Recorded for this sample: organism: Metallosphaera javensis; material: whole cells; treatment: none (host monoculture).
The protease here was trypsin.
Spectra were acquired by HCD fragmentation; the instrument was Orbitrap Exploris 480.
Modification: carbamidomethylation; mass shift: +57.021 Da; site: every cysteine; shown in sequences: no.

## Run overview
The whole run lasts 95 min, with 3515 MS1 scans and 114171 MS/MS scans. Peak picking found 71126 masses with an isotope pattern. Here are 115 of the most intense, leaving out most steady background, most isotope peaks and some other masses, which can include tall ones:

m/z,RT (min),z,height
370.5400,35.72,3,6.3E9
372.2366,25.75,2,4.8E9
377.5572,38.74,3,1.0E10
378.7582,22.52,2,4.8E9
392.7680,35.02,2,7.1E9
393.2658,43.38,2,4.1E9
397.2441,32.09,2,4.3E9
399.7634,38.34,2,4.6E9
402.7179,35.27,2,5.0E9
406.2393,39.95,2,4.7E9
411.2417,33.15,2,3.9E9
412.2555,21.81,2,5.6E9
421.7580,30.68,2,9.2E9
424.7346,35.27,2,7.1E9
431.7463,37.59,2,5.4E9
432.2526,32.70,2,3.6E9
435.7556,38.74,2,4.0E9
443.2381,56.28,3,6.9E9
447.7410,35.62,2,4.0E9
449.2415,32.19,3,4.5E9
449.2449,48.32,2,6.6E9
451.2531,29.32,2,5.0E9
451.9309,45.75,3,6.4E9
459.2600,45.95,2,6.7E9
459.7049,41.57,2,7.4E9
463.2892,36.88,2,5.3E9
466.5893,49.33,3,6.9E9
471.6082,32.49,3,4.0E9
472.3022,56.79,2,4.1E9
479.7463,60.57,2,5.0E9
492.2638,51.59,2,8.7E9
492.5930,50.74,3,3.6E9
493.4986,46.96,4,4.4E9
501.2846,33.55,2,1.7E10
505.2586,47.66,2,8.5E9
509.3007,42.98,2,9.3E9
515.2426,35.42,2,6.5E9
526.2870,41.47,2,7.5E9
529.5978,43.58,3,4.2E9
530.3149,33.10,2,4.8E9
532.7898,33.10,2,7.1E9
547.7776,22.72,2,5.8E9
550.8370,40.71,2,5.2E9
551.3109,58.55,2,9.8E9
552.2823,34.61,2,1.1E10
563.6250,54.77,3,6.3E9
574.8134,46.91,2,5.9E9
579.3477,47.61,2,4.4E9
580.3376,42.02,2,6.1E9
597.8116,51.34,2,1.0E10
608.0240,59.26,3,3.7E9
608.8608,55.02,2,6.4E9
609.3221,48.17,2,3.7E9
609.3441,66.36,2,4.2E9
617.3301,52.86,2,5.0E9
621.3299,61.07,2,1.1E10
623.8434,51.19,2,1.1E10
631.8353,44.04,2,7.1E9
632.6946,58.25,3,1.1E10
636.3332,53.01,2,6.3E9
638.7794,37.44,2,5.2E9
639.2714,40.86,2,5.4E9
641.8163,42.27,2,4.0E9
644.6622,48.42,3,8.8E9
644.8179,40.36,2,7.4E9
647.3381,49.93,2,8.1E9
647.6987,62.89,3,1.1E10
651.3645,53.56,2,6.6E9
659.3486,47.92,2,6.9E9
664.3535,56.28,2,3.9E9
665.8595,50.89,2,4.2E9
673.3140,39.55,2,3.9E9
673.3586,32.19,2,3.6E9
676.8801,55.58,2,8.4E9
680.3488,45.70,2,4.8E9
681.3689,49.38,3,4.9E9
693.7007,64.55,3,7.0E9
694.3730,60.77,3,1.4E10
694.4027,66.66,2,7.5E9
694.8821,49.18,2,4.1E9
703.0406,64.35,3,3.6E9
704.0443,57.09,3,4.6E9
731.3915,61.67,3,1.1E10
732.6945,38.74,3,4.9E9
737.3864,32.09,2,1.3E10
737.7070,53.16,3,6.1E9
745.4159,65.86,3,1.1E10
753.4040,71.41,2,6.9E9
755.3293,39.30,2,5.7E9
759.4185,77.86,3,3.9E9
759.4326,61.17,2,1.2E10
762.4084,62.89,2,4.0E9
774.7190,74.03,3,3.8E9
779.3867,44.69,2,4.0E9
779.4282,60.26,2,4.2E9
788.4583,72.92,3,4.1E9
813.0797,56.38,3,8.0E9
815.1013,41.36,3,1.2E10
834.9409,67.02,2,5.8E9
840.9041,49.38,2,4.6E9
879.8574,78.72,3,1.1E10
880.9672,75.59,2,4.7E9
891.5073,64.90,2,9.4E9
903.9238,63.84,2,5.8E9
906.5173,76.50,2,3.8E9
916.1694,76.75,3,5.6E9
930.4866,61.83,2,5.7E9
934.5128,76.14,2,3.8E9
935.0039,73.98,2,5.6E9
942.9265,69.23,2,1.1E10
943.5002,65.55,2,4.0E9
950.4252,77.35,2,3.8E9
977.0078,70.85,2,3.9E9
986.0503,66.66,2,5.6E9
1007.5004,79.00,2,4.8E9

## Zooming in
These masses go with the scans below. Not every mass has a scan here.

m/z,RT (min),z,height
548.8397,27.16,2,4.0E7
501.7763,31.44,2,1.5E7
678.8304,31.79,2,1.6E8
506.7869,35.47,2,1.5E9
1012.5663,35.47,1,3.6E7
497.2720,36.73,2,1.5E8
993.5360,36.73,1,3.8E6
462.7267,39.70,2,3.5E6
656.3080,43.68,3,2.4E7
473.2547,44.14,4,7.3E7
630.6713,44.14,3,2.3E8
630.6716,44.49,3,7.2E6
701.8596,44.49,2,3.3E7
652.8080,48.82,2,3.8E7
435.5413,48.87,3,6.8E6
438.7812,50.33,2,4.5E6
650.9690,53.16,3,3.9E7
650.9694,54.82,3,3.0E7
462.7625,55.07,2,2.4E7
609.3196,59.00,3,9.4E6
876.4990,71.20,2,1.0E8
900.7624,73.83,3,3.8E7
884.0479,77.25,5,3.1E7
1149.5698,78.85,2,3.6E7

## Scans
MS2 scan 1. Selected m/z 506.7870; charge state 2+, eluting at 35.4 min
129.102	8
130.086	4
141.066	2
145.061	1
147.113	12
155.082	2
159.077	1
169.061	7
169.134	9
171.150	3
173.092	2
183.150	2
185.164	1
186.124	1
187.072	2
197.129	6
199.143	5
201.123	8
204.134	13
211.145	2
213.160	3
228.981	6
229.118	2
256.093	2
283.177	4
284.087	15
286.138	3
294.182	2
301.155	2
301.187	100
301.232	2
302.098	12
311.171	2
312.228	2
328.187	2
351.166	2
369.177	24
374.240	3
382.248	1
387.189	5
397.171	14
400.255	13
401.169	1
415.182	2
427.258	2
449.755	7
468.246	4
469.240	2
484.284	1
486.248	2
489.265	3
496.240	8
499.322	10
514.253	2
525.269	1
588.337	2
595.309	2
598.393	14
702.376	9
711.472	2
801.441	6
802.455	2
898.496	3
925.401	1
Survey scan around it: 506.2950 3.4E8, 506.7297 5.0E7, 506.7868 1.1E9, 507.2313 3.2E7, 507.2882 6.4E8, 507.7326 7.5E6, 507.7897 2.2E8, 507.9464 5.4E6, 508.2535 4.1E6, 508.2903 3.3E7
Proposed sequence: EGDIVVVPGK (99%)
Peak assignments:
129.102: y1-H2O
130.086: y1-NH3
147.113: y1
155.082: internal-PG
159.077: a2
169.061: b2-H2O
169.134: internal-VP-CO
171.150: internal-VV-CO
185.164: internal-IV-CO
186.124: y2-H2O
187.072: b2
197.129: internal-VP
199.143: internal-VV
201.123: internal-DI-CO
204.134: y2
213.160: internal-IV
229.118: internal-DI
283.177: y3-H2O
284.087: b3-H2O
286.138: internal-GDI
301.187: y3
302.098: b3
312.228: internal-IVV
328.187: internal-DIV
387.189: a4
397.171: b4-H2O
400.255: y4
415.182: b4
427.258: internal-DIVV
496.240: b5-H2O
499.322: y5
514.253: b5
595.309: b6-H2O
598.393: y6
711.472: y7
Apparently also in the isolation window: IPVNVDGGLK (2+, m/z 506.29): b2 211.145, y4 374.240, y5 489.265, y6 588.337, y7 702.376, y8 801.441, y9 898.496

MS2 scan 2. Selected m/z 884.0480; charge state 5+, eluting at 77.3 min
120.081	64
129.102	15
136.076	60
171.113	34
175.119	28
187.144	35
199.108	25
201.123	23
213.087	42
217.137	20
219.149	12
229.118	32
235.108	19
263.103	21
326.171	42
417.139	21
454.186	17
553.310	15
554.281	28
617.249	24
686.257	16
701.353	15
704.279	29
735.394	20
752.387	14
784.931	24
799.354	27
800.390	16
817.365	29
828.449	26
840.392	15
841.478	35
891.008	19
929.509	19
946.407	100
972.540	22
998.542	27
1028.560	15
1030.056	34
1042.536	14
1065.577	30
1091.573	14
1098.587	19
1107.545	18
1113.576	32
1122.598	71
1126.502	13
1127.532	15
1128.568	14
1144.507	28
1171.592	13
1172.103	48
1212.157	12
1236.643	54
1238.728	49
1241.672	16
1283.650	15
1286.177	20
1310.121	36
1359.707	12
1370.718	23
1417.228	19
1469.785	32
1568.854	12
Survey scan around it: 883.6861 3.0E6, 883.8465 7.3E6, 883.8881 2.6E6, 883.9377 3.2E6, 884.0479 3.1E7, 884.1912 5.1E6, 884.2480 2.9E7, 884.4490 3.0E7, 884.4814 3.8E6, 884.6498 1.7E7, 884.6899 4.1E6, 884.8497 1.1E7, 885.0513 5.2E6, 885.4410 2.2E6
Proposed sequence: MGHGAYSIEPTPDLIDFVEVNADYVLVVEKDAVFQQLHR as its M+1 isotope (99%)
Peak assignments:
120.081: immonium F
136.076: immonium Y
171.113: internal-AV
175.119: y1
199.108: internal-PT
201.123: internal-SI
213.087: internal-PD
229.118: internal-DL
235.108: internal-AY
263.103: internal-DF
326.171: internal-PDL
454.186: b5
554.281: internal-PDLID
617.249: b6
701.353: internal-PDLIDF
704.279: b7
735.394: y12 2+
784.931: y13 2+
799.354: b8-H2O
817.365: b8
828.449: y6
840.392: b16-H2O 2+
841.478: y14 2+
891.008: y15 2+
946.407: b9
972.540: y16 2+
998.542: y8
1030.056: y17 2+
1065.577: y18 2+
1113.576: y9
1122.598: y19 2+
1126.502: b11-H2O
1144.507: b11
1236.643: y21 2+
1241.672: y10
1286.177: y22 2+
1359.707: y23 2+
1370.718: y11
1417.228: y24 2+
1469.785: y12
1568.854: y13

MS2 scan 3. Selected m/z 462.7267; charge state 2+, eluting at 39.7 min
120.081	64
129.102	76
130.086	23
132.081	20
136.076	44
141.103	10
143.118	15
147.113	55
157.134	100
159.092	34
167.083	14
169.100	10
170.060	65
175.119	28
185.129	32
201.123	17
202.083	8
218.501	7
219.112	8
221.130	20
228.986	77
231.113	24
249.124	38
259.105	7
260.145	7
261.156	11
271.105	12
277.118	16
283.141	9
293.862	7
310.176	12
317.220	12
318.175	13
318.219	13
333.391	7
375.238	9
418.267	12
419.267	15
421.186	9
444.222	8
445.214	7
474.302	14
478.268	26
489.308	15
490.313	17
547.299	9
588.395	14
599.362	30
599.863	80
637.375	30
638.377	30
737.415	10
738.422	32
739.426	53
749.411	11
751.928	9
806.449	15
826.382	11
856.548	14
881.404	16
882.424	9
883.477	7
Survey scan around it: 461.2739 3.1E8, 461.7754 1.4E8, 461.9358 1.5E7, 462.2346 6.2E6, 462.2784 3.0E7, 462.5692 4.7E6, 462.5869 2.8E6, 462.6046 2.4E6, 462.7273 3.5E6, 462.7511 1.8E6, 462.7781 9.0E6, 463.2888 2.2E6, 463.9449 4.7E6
Proposed sequence: none found

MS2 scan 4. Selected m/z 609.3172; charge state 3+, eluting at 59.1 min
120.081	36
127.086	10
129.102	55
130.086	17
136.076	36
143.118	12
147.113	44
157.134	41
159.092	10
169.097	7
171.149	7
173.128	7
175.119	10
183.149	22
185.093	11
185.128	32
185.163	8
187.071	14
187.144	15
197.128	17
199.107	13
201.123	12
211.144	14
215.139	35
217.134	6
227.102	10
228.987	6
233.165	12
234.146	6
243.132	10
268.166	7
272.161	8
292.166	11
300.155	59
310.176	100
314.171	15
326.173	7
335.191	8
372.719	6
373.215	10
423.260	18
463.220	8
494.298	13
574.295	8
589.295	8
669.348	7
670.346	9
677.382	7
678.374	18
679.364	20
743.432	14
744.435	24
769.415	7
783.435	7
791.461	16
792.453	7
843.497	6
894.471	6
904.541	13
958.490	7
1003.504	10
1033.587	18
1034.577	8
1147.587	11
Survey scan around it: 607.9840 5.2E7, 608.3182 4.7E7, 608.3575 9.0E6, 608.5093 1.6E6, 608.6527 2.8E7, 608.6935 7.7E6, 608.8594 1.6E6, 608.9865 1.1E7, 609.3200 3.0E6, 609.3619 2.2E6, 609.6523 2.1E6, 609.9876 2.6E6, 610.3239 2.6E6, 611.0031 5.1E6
Proposed sequence: none found

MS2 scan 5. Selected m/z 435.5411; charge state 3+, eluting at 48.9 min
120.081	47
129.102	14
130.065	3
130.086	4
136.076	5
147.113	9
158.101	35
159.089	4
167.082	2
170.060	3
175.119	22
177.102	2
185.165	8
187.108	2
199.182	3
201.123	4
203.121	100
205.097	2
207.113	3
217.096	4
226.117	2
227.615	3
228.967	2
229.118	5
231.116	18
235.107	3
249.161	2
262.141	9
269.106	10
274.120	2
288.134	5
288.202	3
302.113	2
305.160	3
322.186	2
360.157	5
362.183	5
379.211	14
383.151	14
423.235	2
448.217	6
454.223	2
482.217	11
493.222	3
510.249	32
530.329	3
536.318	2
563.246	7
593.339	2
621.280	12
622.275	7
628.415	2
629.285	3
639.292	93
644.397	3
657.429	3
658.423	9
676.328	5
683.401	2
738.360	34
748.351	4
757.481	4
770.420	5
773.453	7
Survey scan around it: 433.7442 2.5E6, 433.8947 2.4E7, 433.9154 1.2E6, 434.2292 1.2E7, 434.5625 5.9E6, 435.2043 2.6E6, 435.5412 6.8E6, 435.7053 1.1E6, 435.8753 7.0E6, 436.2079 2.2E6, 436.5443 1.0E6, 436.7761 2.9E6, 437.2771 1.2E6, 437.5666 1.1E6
Proposed sequence: MHNVFLDWDK (99%)
Peak assignments:
120.081: immonium F
129.102: y1-H2O
130.086: y1-NH3
147.113: y1
159.089: immonium W
262.141: y2
269.106: b2
383.151: b3
448.217: y3
454.223: a4
482.217: b4
510.249: y8-NH3 2+
563.246: y4
629.285: b5
676.328: y5

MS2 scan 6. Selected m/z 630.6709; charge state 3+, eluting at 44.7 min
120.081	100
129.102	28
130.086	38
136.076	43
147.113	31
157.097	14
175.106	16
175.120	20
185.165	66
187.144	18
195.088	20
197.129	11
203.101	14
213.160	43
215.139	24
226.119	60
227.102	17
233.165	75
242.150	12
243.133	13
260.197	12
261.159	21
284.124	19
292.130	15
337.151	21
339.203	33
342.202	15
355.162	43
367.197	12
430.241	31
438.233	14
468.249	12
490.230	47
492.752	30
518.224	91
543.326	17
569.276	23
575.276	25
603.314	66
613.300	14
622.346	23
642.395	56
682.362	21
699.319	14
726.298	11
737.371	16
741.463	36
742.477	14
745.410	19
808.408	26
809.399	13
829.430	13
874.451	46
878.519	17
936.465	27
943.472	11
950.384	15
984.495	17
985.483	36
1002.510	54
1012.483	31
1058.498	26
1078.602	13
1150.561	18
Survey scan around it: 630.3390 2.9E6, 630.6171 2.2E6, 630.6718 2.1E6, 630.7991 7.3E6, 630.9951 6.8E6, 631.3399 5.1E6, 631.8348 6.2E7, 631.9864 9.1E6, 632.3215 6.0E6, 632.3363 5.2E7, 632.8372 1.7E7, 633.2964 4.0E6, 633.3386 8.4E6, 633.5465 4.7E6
Proposed sequence: HGNVSFGIAEHVVIPGTR (99%)
Peak assignments:
120.081: immonium F
175.120: y1
195.088: b2
242.150: internal-GIA
292.130: internal-SFG
430.241: y4
543.326: y5
575.276: b11 2+
642.395: y6
699.319: b7
741.463: y7
878.519: y8
984.495: a10
1012.483: b10
1078.602: y10

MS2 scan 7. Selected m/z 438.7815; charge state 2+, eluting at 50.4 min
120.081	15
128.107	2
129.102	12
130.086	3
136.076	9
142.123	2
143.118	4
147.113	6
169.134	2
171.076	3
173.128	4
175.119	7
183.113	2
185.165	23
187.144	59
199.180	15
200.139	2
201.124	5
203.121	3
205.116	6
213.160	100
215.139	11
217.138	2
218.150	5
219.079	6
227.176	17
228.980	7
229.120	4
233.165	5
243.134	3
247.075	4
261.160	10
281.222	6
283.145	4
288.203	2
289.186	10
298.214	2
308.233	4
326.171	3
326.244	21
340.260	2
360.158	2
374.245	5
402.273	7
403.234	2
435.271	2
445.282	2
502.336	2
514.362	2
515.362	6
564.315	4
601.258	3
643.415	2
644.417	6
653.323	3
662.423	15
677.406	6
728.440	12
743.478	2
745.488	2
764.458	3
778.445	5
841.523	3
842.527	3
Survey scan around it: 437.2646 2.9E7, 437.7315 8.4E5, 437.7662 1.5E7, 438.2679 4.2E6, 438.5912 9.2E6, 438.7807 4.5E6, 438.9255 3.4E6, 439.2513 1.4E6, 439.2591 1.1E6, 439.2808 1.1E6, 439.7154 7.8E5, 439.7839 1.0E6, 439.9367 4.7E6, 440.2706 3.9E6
Proposed sequence: TLFLIAAK (99%)
Peak assignments:
120.081: immonium F
129.102: y1-H2O
130.086: y1-NH3
147.113: y1
187.144: a2
200.139: y2-H2O
201.124: y2-NH3
215.139: b2
218.150: y2
289.186: y3
298.214: internal-LIA
374.245: internal-LFL
402.273: y4
445.282: internal-FLIA
662.423: y6

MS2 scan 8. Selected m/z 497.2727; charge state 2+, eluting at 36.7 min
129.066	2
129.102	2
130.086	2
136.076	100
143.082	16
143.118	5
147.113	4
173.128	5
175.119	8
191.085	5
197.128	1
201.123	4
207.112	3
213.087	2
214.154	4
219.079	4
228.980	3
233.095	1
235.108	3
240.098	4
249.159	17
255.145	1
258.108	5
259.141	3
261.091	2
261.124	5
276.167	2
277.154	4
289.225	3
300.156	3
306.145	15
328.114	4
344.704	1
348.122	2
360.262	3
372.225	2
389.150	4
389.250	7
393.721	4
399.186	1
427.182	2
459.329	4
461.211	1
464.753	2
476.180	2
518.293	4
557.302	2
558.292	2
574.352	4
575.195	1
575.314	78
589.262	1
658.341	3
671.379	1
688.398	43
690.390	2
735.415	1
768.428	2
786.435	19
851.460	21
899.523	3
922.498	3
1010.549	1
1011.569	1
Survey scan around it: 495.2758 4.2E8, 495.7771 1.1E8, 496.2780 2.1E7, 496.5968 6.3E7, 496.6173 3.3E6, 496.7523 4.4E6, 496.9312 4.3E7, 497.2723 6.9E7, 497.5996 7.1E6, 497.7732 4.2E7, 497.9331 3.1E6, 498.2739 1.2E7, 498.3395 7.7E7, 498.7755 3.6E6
Proposed sequence: AAYLGELTR (99%)
Peak assignments:
136.076: immonium Y
143.082: b2
175.119: y1
207.112: internal-AY-CO
235.108: internal-AY
249.159: internal-YL-CO
259.141: y2-NH3
276.167: y2
277.154: internal-YL
300.156: internal-LGE
306.145: b3
344.704: y6 2+
372.225: y3-NH3
389.250: y3
518.293: y4
557.302: y5-H2O
558.292: y5-NH3
575.314: y5
671.379: y6-NH3
688.398: y6
851.460: y7
922.498: y8

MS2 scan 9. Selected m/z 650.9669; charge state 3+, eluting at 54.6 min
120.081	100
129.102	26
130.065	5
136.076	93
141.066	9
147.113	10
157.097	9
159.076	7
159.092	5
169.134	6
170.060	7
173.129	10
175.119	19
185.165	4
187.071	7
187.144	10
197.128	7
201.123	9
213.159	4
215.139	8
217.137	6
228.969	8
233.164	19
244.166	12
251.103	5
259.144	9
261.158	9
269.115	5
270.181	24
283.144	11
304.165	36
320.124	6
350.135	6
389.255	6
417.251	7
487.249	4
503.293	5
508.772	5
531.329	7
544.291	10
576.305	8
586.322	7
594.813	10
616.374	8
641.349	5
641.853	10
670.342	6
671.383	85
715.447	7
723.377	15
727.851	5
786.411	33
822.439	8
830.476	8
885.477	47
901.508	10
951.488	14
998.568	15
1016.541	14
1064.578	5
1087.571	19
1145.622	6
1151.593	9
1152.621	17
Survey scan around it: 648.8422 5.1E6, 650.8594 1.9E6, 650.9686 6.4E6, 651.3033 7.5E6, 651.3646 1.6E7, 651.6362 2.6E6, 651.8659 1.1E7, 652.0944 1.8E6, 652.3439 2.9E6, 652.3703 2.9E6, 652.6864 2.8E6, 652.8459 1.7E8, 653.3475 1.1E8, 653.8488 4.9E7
Proposed sequence: ADYFN(deam)GMSIEVHVENPK (90%)
Peak assignments:
120.081: immonium F
129.102: y1-H2O
136.076: immonium Y
147.113: y1
159.076: a2
187.071: b2
244.166: y2
320.124: internal-FN(deam)G
350.135: b3
487.249: y4
576.305: y10 2+
586.322: y5
670.342: y12 2+
723.377: y6
727.851: y13 2+
822.439: y7
951.488: y8
1064.578: y9
1151.593: y10

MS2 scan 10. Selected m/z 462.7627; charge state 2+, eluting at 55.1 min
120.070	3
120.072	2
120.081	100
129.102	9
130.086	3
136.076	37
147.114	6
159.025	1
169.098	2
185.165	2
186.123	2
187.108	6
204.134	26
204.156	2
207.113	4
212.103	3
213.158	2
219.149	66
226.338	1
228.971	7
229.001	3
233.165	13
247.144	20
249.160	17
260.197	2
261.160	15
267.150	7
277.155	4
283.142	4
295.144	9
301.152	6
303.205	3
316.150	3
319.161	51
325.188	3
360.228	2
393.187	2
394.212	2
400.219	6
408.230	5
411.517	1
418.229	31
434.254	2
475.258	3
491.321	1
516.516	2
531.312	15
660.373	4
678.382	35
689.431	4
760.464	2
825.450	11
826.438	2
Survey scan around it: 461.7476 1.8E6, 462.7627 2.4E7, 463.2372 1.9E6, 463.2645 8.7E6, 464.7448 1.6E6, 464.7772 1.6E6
Proposed sequence: VFFLVN(deam)GK (99%)
Peak assignments:
120.081: immonium F
129.102: y1-H2O
130.086: y1-NH3
147.114: y1
185.165: internal-LV-CO
186.123: y2-H2O
187.108: y2-NH3
204.134: y2
213.158: internal-LV
219.149: a2
233.165: internal-FL-CO
247.144: b2
261.160: internal-FL
267.150: internal-FF-CO
295.144: internal-FF
301.152: y3-H2O
319.161: y3
360.228: internal-FLV
394.212: b3
400.219: y4-H2O
408.230: internal-FFL
418.229: y4
475.258: internal-FLVN(deam)
531.312: y5
678.382: y6
825.450: y7

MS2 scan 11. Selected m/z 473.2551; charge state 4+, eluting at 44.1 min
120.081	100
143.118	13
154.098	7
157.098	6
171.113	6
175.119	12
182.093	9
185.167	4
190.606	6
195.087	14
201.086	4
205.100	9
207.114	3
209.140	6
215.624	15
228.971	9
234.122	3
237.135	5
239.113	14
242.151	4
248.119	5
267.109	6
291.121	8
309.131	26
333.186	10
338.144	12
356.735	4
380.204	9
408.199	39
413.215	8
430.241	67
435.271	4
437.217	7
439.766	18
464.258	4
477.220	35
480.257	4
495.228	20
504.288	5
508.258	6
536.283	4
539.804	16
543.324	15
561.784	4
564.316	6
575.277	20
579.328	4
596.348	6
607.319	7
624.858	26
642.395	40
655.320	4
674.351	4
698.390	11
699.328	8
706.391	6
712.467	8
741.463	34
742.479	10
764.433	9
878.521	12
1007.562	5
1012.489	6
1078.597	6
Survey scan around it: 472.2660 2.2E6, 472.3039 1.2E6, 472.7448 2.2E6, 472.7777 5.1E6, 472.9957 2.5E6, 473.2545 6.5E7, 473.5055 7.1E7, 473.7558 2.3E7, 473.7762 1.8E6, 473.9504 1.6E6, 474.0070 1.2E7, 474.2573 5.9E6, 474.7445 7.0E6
Same neutral mass as scan 6, at another charge. The peaks in common include scan 6's b11 2+, y1, y4, y5, y6, y7, y8 and y10.
Proposed sequence: HGNVSFGIAEHVVIPGTR (99%)
Peak assignments:
120.081: immonium F
143.118: internal-GI-CO
171.113: internal-GI
175.119: y1
195.087: b2
201.086: internal-AE
207.114: y4-NH3 2+
209.140: internal-HV-CO
215.624: y4 2+
237.135: internal-HV
239.113: b5-H2O 2+
242.151: internal-GIA
248.119: b5 2+
267.109: internal-EH
291.121: b3-H2O
309.131: b3
333.186: y3
338.144: internal-AEH
380.204: a4
408.199: b4
413.215: y4-NH3
430.241: y4
437.217: internal-AEHV
439.766: y8 2+
477.220: b5-H2O
495.228: b5
504.288: y9 2+
539.804: y10 2+
543.324: y5
575.277: b11 2+
596.348: y11 2+
624.858: y12 2+
642.395: y6
674.351: b13 2+
698.390: y13 2+
699.328: b7
741.463: y7
878.521: y8
1007.562: y9
1012.489: b10
1078.597: y10

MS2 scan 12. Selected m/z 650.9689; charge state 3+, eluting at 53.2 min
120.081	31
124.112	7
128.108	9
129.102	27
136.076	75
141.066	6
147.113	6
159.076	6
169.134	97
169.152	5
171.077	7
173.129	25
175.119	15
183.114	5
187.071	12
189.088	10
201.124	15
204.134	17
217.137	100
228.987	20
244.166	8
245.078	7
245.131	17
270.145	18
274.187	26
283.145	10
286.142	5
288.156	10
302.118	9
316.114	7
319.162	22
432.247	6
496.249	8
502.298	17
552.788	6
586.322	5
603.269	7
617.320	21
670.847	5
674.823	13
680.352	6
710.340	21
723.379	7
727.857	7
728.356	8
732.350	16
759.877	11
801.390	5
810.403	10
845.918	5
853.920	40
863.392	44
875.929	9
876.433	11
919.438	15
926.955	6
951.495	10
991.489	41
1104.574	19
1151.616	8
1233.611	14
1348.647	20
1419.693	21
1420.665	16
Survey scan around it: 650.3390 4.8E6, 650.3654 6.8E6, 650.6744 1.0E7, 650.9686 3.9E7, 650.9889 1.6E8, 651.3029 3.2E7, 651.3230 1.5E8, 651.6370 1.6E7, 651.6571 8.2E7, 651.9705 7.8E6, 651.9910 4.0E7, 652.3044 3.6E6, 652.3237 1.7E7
The same precursor as scan 9. The peaks in common include scan 9's b2, y1, y2, y5, y6, y8, y10 and y13 2+.
Proposed sequence: ADYFN(deam)GMSIEVHVENPK (70%); or none of these (30%)
Peak assignments:
120.081: immonium F
129.102: y1-H2O
136.076: immonium Y
147.113: y1
159.076: a2
187.071: b2
244.166: y2
586.322: y5
723.379: y6
727.857: y13 2+
728.356: y13 2+ 13C
801.390: y14 2+
951.495: y8
1151.616: y10

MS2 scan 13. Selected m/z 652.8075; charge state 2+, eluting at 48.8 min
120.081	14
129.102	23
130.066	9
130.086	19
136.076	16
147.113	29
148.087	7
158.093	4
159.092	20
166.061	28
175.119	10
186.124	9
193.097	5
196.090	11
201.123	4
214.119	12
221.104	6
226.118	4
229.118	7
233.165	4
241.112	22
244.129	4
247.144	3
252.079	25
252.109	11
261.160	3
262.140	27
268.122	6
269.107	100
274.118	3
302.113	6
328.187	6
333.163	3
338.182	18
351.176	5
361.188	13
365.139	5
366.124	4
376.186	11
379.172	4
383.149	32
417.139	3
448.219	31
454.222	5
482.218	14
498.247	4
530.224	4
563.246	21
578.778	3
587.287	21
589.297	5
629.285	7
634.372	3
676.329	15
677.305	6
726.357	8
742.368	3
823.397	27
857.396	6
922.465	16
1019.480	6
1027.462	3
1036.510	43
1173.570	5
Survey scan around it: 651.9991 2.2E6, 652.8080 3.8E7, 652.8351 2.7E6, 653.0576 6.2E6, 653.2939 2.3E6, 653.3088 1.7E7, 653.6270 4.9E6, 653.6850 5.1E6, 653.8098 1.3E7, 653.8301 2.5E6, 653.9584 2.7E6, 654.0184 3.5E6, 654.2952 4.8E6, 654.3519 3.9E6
The same neutral mass as scan 5, in a different charge state and at about the same time. Recurring here: scan 5's b3, b4, b5, y1, y2, y3, y4 and y5.
Proposed sequence: MHNVFLDWDK (99%)
Peak assignments:
120.081: immonium F
129.102: y1-H2O
130.086: y1-NH3
147.113: y1
159.092: immonium W
186.124: internal-NV-CO
201.123: internal-LD-CO
214.119: internal-NV
229.118: internal-LD
233.165: internal-FL-CO
241.112: a2
244.129: y2-H2O
247.144: internal-VF
252.109: internal-HN
261.160: internal-FL
262.140: y2
269.107: b2
274.118: internal-DW-CO
302.113: internal-DW
351.176: internal-HNV
361.188: internal-NVF
365.139: b3-H2O
366.124: b3-NH3
376.186: internal-FLD
383.149: b3
417.139: internal-DWD
448.219: y3
454.222: a4
482.218: b4
498.247: internal-HNVF
530.224: internal-LDWD
563.246: y4
578.778: y9-NH3 2+
587.287: y9 2+
629.285: b5
676.329: y5
742.368: b6
823.397: y6
857.396: b7
922.465: y7
1019.480: y8-NH3
1036.510: y8
1173.570: y9

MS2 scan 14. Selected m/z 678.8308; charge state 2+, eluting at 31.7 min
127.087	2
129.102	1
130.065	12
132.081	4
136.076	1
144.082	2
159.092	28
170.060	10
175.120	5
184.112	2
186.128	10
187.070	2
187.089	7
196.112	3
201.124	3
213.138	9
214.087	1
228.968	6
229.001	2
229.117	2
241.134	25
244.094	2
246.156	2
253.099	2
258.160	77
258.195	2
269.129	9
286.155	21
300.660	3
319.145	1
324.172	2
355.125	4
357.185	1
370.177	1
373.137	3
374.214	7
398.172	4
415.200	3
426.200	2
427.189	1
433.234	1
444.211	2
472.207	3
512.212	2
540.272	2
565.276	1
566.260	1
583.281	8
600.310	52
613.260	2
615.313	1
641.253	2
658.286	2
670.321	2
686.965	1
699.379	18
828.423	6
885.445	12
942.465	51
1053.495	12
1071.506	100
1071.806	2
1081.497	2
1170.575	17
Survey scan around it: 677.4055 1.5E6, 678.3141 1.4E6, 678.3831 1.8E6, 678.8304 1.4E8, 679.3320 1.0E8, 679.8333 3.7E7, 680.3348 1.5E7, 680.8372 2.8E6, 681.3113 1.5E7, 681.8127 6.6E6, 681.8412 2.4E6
Proposed sequence: WVEGGEVPEQAR (99%)
Peak assignments:
159.092: immonium W
175.120: y1
187.070: internal-EG
201.124: internal-VE-CO
229.117: internal-VE
244.094: internal-EGG
246.156: y2
258.160: a2
286.155: b2
357.185: y3-NH3
373.137: internal-EGGE
374.214: y3
415.200: b3
426.200: internal-PEQA
583.281: y5-NH3
600.310: y5
658.286: b6
670.321: parent-NH3 2+
699.379: y6
828.423: y7
885.445: y8
942.465: y9
1053.495: y10-H2O
1071.506: y10
1170.575: y11

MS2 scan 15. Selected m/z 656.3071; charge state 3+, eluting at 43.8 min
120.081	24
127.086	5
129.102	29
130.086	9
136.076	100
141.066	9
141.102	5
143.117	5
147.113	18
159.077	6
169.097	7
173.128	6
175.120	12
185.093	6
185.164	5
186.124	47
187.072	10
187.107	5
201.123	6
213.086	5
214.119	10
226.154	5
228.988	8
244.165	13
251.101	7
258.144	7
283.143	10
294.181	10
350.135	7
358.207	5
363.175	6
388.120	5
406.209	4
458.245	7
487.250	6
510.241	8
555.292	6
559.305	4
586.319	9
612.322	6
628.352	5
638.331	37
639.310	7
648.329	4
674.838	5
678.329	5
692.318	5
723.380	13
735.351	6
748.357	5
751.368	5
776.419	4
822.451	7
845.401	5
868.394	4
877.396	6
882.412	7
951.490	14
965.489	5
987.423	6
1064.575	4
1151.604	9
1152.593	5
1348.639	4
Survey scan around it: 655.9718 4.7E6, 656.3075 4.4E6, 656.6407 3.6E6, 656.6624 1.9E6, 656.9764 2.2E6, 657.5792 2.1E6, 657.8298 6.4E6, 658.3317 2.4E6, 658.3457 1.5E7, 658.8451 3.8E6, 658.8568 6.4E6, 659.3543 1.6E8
Proposed sequence: ADYFNGM(ox)SIEVHVENPK as its M+1 isotope (99%)
Peak assignments:
120.081: immonium F
129.102: y1-H2O
130.086: y1-NH3
136.076: immonium Y
147.113: y1
159.077: a2
173.128: internal-SI-CO
187.072: b2
201.123: internal-SI
226.154: y2-H2O
244.165: y2
350.135: b3
358.207: y3
487.250: y4
586.319: y5
678.329: y12 2+
723.380: y6
735.351: y13 2+
822.451: y7
951.490: y8
1064.575: y9
1151.604: y10

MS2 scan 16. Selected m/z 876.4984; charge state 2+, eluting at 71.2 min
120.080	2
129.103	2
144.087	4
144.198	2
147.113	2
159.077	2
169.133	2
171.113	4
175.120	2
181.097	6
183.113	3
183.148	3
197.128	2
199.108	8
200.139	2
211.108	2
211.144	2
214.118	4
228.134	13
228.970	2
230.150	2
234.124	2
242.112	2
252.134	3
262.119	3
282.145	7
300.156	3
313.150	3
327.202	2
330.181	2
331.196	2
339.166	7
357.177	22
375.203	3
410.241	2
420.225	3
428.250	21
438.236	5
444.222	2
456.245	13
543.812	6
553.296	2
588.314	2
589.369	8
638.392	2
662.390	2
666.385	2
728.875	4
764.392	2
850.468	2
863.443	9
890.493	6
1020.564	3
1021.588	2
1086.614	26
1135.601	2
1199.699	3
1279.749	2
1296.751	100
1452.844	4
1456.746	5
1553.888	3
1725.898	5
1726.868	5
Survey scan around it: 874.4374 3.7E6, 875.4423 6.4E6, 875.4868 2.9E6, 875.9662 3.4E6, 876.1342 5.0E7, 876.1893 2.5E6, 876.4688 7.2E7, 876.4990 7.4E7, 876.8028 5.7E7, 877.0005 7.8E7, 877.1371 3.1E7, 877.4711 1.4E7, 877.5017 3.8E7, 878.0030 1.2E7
Proposed sequence: PTTGVPLPVSVDSLITR (99%)
Peak assignments:
159.077: internal-TG
169.133: internal-VP-CO
171.113: a2
175.120: y1
181.097: b2-H2O
183.148: internal-PL-CO
197.128: internal-VP
199.108: b2
211.144: internal-PL
282.145: b3-H2O
300.156: b3
339.166: b4-H2O
357.177: b4
428.250: a5
438.236: b5-H2O
456.245: b5
543.812: y10 2+
553.296: b6
589.369: y5
666.385: b7
890.493: y8
1086.614: y10
1199.699: y11
1296.751: y12
1452.844: y14
1553.888: y15

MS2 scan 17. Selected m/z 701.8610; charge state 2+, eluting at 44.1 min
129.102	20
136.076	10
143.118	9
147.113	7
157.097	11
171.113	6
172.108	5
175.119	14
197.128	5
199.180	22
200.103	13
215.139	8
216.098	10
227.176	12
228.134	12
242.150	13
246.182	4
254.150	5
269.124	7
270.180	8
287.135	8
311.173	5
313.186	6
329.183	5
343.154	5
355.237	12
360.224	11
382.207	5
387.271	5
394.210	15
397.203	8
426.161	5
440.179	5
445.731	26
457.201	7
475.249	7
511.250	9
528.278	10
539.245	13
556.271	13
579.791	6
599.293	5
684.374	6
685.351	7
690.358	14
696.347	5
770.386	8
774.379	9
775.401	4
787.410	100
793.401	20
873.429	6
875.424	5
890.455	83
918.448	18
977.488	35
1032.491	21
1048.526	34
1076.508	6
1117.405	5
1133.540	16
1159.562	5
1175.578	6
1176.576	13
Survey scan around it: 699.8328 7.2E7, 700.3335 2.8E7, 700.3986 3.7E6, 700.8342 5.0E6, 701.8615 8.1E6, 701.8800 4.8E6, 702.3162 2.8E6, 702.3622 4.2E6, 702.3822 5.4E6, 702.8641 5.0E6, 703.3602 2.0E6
Proposed sequence: GVLTNMPPTGPYR (99%)
Peak assignments:
129.102: a2
136.076: immonium Y
157.097: b2
175.119: y1
270.180: b3
311.173: internal-LTN-H2O
329.183: internal-LTN
394.210: y7 2+
690.358: y6
770.386: y7-NH3
787.410: y7
918.448: y8
1032.491: y9
1133.540: y10

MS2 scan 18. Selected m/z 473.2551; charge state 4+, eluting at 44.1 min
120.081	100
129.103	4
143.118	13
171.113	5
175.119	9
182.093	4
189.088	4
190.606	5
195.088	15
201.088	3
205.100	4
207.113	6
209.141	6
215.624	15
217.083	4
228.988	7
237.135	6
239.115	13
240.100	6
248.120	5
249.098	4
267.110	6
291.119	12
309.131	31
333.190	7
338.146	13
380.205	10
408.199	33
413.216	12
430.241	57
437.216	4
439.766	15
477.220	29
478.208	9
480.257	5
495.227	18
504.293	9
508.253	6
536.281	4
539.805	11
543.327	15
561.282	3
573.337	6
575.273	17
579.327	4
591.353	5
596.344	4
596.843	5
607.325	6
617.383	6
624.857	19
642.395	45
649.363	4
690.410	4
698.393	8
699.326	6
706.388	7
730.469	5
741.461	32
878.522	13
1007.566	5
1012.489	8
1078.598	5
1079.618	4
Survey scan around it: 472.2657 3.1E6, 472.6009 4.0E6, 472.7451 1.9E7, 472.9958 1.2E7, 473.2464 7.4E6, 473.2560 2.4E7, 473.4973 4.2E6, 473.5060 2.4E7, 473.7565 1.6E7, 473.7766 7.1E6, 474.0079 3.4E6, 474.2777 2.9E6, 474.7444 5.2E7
The same precursor as scan 11 and at about the same time. Shared peaks include that scan's y8 2+, y9, y9 2+, y10, y10 2+, y11 2+, y12 2+ and y13 2+.
Proposed sequence: HGNVSFGIAEHVVIPGTR (99%)
Peak assignments:
120.081: immonium F
143.118: internal-GI-CO
171.113: internal-GI
175.119: y1
195.088: b2
201.088: internal-AE
205.100: internal-FG
207.113: y4-NH3 2+
209.141: internal-HV-CO
215.624: y4 2+
237.135: internal-HV
239.115: b5-H2O 2+
248.120: b5 2+
249.098: internal-EH-H2O
267.110: internal-EH
291.119: b3-H2O
309.131: b3
333.190: y3
338.146: internal-AEH
380.205: a4
408.199: b4
413.216: y4-NH3
430.241: y4
437.216: internal-AEHV
439.766: y8 2+
477.220: b5-H2O
478.208: b5-NH3
495.227: b5
504.293: y9 2+
539.805: y10 2+
543.327: y5
575.273: b11 2+
596.344: y11 2+
596.843: y11 2+ 13C
624.857: y12 2+
642.395: y6
698.393: y13 2+
699.326: b7
741.461: y7
878.522: y8
1007.566: y9
1012.489: b10
1078.598: y10

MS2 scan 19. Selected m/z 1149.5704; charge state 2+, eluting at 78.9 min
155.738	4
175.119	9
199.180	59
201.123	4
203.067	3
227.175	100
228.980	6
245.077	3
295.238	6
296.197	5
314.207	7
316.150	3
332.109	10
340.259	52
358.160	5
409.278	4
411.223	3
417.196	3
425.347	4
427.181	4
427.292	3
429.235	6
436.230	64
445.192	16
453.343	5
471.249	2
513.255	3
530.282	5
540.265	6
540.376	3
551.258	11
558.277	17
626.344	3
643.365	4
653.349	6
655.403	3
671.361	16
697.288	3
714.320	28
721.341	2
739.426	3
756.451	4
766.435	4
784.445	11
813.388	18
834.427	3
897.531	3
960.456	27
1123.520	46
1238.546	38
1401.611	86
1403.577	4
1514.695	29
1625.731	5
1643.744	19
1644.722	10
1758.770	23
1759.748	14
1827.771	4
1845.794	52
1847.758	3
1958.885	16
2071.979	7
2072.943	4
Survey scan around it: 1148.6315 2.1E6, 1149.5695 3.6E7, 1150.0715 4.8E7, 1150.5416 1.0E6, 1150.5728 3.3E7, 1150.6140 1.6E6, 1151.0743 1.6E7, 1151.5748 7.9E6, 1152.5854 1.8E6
Proposed sequence: LILLSDEIYDYFVYDGGFR (99%)
Peak assignments:
175.119: y1
199.180: a2
201.123: internal-LS
203.067: internal-SD
227.175: b2
245.077: internal-DE
296.197: internal-LLS-H2O
314.207: internal-LLS
316.150: internal-LSD
332.109: internal-SDE
340.259: b3
358.160: internal-DEI
425.347: a4
427.292: internal-ILLS
429.235: internal-LLSD
436.230: y4
445.192: internal-LSDE
453.343: b4
540.376: b5
551.258: y5
655.403: b6
697.288: y6-NH3
714.320: y6
756.451: a7
766.435: b7-H2O
784.445: b7
813.388: y7
897.531: b8
960.456: y8
1123.520: y9
1238.546: y10
1401.611: y11
1514.695: y12
1625.731: y13-H2O
1643.744: y13
1758.770: y14
1827.771: y15-H2O
1845.794: y15
1958.885: y16
2071.979: y17

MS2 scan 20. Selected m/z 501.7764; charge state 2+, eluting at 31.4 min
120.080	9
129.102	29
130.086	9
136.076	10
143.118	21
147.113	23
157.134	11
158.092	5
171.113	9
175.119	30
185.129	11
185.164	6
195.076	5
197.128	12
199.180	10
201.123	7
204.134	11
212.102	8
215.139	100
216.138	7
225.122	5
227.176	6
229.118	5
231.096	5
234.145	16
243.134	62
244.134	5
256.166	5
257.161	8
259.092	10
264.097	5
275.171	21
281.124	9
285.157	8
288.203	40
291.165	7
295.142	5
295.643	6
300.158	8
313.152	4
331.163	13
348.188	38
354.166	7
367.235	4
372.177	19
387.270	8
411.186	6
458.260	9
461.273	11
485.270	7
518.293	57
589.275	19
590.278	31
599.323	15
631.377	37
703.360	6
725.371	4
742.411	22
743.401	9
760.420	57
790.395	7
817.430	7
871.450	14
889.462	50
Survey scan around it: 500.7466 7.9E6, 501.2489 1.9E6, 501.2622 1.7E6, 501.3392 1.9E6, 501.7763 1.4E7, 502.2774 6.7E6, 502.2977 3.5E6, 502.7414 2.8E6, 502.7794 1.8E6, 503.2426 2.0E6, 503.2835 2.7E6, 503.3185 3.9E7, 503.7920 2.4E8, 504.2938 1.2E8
Proposed sequence: IEELGLNSK (99%)
Peak assignments:
129.102: y1-H2O
130.086: y1-NH3
143.118: internal-LG-CO
147.113: y1
171.113: internal-LG
215.139: a2
225.122: b2-H2O
231.096: internal-EE-CO
234.145: y2
243.134: b2
259.092: internal-EE
285.157: internal-GLN
300.158: internal-ELG
331.163: y3-NH3
348.188: y3
354.166: b3-H2O
372.177: b3
461.273: y4
518.293: y5
631.377: y6
742.411: y7-H2O
760.420: y7
871.450: y8-H2O
889.462: y8

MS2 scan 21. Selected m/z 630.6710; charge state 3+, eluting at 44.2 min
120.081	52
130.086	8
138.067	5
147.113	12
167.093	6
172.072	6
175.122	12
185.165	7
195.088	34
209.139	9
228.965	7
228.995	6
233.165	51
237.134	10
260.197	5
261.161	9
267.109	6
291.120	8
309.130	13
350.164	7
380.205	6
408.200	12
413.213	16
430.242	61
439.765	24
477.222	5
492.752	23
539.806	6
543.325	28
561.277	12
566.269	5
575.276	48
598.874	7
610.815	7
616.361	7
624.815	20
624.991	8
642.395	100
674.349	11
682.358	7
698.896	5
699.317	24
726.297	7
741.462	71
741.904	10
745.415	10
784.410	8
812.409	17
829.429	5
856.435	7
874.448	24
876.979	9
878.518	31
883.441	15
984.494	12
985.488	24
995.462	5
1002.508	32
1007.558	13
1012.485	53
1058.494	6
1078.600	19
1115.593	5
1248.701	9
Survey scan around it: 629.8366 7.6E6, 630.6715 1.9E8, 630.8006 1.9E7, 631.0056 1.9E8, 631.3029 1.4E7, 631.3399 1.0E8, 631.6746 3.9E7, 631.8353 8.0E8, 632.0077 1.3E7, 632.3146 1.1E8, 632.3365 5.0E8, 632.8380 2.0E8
Same neutral mass as scan 11, at another charge and at about the same time. Shared peaks include scan 11's y5, y6, y7, y8, y8 2+, y9, y10 and y10 2+.
Proposed sequence: HGNVSFGIAEHVVIPGTR (99%)
Peak assignments:
120.081: immonium F
167.093: a2
172.072: internal-GN
175.122: y1
195.088: b2
209.139: internal-HV-CO
237.134: internal-HV
267.109: internal-EH
291.120: b3-H2O
309.130: b3
350.164: b7 2+
380.205: a4
408.200: b4
413.213: y4-NH3
430.242: y4
439.765: y8 2+
477.222: b5-H2O
539.806: y10 2+
543.325: y5
566.269: b11-H2O 2+
575.276: b11 2+
624.815: b12 2+
624.991: parent-NH3 3+
642.395: y6
674.349: b13 2+
699.317: b7
741.462: y7
741.904: y14 2+
784.410: a8
812.409: b8
876.979: y17 2+
878.518: y8
883.441: b9
984.494: a10
995.462: b10-NH3
1007.558: y9
1012.485: b10
1078.600: y10
1248.701: y12

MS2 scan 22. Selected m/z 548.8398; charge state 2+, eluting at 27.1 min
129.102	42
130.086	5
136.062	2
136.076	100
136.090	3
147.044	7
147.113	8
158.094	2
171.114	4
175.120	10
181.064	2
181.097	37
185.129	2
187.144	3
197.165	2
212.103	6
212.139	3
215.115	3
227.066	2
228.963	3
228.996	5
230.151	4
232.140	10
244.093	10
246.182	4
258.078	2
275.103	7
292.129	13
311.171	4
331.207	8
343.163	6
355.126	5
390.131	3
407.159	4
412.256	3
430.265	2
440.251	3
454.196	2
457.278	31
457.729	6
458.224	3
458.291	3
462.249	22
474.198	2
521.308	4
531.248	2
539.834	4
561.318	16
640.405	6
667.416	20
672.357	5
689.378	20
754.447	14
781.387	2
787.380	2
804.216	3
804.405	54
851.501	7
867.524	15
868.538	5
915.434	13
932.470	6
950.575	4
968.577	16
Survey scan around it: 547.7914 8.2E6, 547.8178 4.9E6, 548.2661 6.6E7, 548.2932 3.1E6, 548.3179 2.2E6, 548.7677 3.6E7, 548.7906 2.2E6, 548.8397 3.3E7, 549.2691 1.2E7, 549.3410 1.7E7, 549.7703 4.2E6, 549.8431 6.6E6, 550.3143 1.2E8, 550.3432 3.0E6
Proposed sequence: KTLSPLPNVK (99%)
Peak assignments:
129.102: y1-H2O
130.086: y1-NH3
147.113: y1
212.139: b2-H2O
230.151: b2
246.182: y2
311.171: internal-PNV
412.256: b4-H2O
430.265: b4
440.251: y4-NH3
457.278: y4
521.308: internal-PLPNV
539.834: parent-H2O 2+
640.405: b6
667.416: y6
754.447: y7
851.501: b8
867.524: y8
950.575: b9
968.577: y9
Apparently also in the isolation window: YQDQVMVGR (2+, m/z 548.27): y1 175.120, y2 232.140, b2 292.129, y3 331.207, b3 407.159, y4 462.249, y5 561.318, y6 689.378, y7 804.405, y8 932.470

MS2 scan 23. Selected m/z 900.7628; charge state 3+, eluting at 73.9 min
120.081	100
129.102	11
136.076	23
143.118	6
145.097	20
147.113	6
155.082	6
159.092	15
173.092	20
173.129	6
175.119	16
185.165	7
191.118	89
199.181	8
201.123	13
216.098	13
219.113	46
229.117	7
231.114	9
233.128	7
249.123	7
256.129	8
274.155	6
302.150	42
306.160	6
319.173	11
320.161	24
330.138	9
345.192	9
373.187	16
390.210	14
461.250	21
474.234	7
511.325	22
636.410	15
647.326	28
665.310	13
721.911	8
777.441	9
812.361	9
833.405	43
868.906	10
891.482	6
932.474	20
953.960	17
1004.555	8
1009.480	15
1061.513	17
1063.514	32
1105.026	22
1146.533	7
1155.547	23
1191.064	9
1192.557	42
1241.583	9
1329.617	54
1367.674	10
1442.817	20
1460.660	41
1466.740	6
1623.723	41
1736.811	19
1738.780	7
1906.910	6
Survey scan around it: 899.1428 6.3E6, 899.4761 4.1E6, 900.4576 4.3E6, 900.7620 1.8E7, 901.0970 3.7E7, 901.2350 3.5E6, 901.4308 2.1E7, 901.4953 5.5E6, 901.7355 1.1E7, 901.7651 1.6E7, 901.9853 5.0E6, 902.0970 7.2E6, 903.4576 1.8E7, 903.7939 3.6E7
Proposed sequence: AFTATSSQGLLYMHEMVWWAAGSR (99%)
Peak assignments:
120.081: immonium F
136.076: immonium Y
145.097: internal-TA-CO
155.082: internal-TA-H2O
159.092: immonium W
173.092: internal-TA
175.119: y1
191.118: a2
216.098: internal-SQ
219.113: b2
231.114: internal-FT-H2O
249.123: internal-FT
302.150: b3-H2O
319.173: y3
320.161: b3
373.187: b4-H2O
390.210: y4
461.250: y5
474.234: b5-H2O
647.326: y6
665.310: y11 2+
812.361: y13 2+
833.405: y7
868.906: y14 2+
932.474: y8
953.960: y16 2+
1009.480: y17-NH3 2+
1061.513: y18 2+
1063.514: y9
1105.026: y19 2+
1146.533: y20-H2O 2+
1155.547: y20 2+
1191.064: y21 2+
1192.557: y10
1241.583: y22 2+
1329.617: y11
1460.660: y12
1623.723: y13
1736.811: y14
1906.910: y16

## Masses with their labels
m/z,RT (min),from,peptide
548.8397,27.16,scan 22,KTLSPLPNVK
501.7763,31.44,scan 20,IEELGLNSK
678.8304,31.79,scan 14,WVEGGEVPEQAR
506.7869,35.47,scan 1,EGDIVVVPGK
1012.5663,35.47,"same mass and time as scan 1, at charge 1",EGDIVVVPGK
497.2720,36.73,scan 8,AAYLGELTR
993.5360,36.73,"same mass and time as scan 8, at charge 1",AAYLGELTR
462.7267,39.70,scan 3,unknown
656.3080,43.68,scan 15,ADYFNGM(ox)SIEVHVENPK as its M+1 isotope
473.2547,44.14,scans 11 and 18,HGNVSFGIAEHVVIPGTR
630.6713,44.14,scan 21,HGNVSFGIAEHVVIPGTR
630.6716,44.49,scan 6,HGNVSFGIAEHVVIPGTR
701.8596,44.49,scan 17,GVLTNMPPTGPYR
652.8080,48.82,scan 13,MHNVFLDWDK
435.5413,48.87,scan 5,MHNVFLDWDK
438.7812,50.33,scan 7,TLFLIAAK
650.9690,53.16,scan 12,ADYFN(deam)GMSIEVHVENPK (uncertain)
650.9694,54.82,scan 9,ADYFN(deam)GMSIEVHVENPK
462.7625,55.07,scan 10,VFFLVN(deam)GK
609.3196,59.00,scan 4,unknown
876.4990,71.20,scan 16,PTTGVPLPVSVDSLITR
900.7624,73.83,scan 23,AFTATSSQGLLYMHEMVWWAAGSR
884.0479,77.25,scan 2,MGHGAYSIEPTPDLIDFVEVNADYVLVVEKDAVFQQLHR as its M+1 isotope
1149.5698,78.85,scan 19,LILLSDEIYDYFVYDGGFR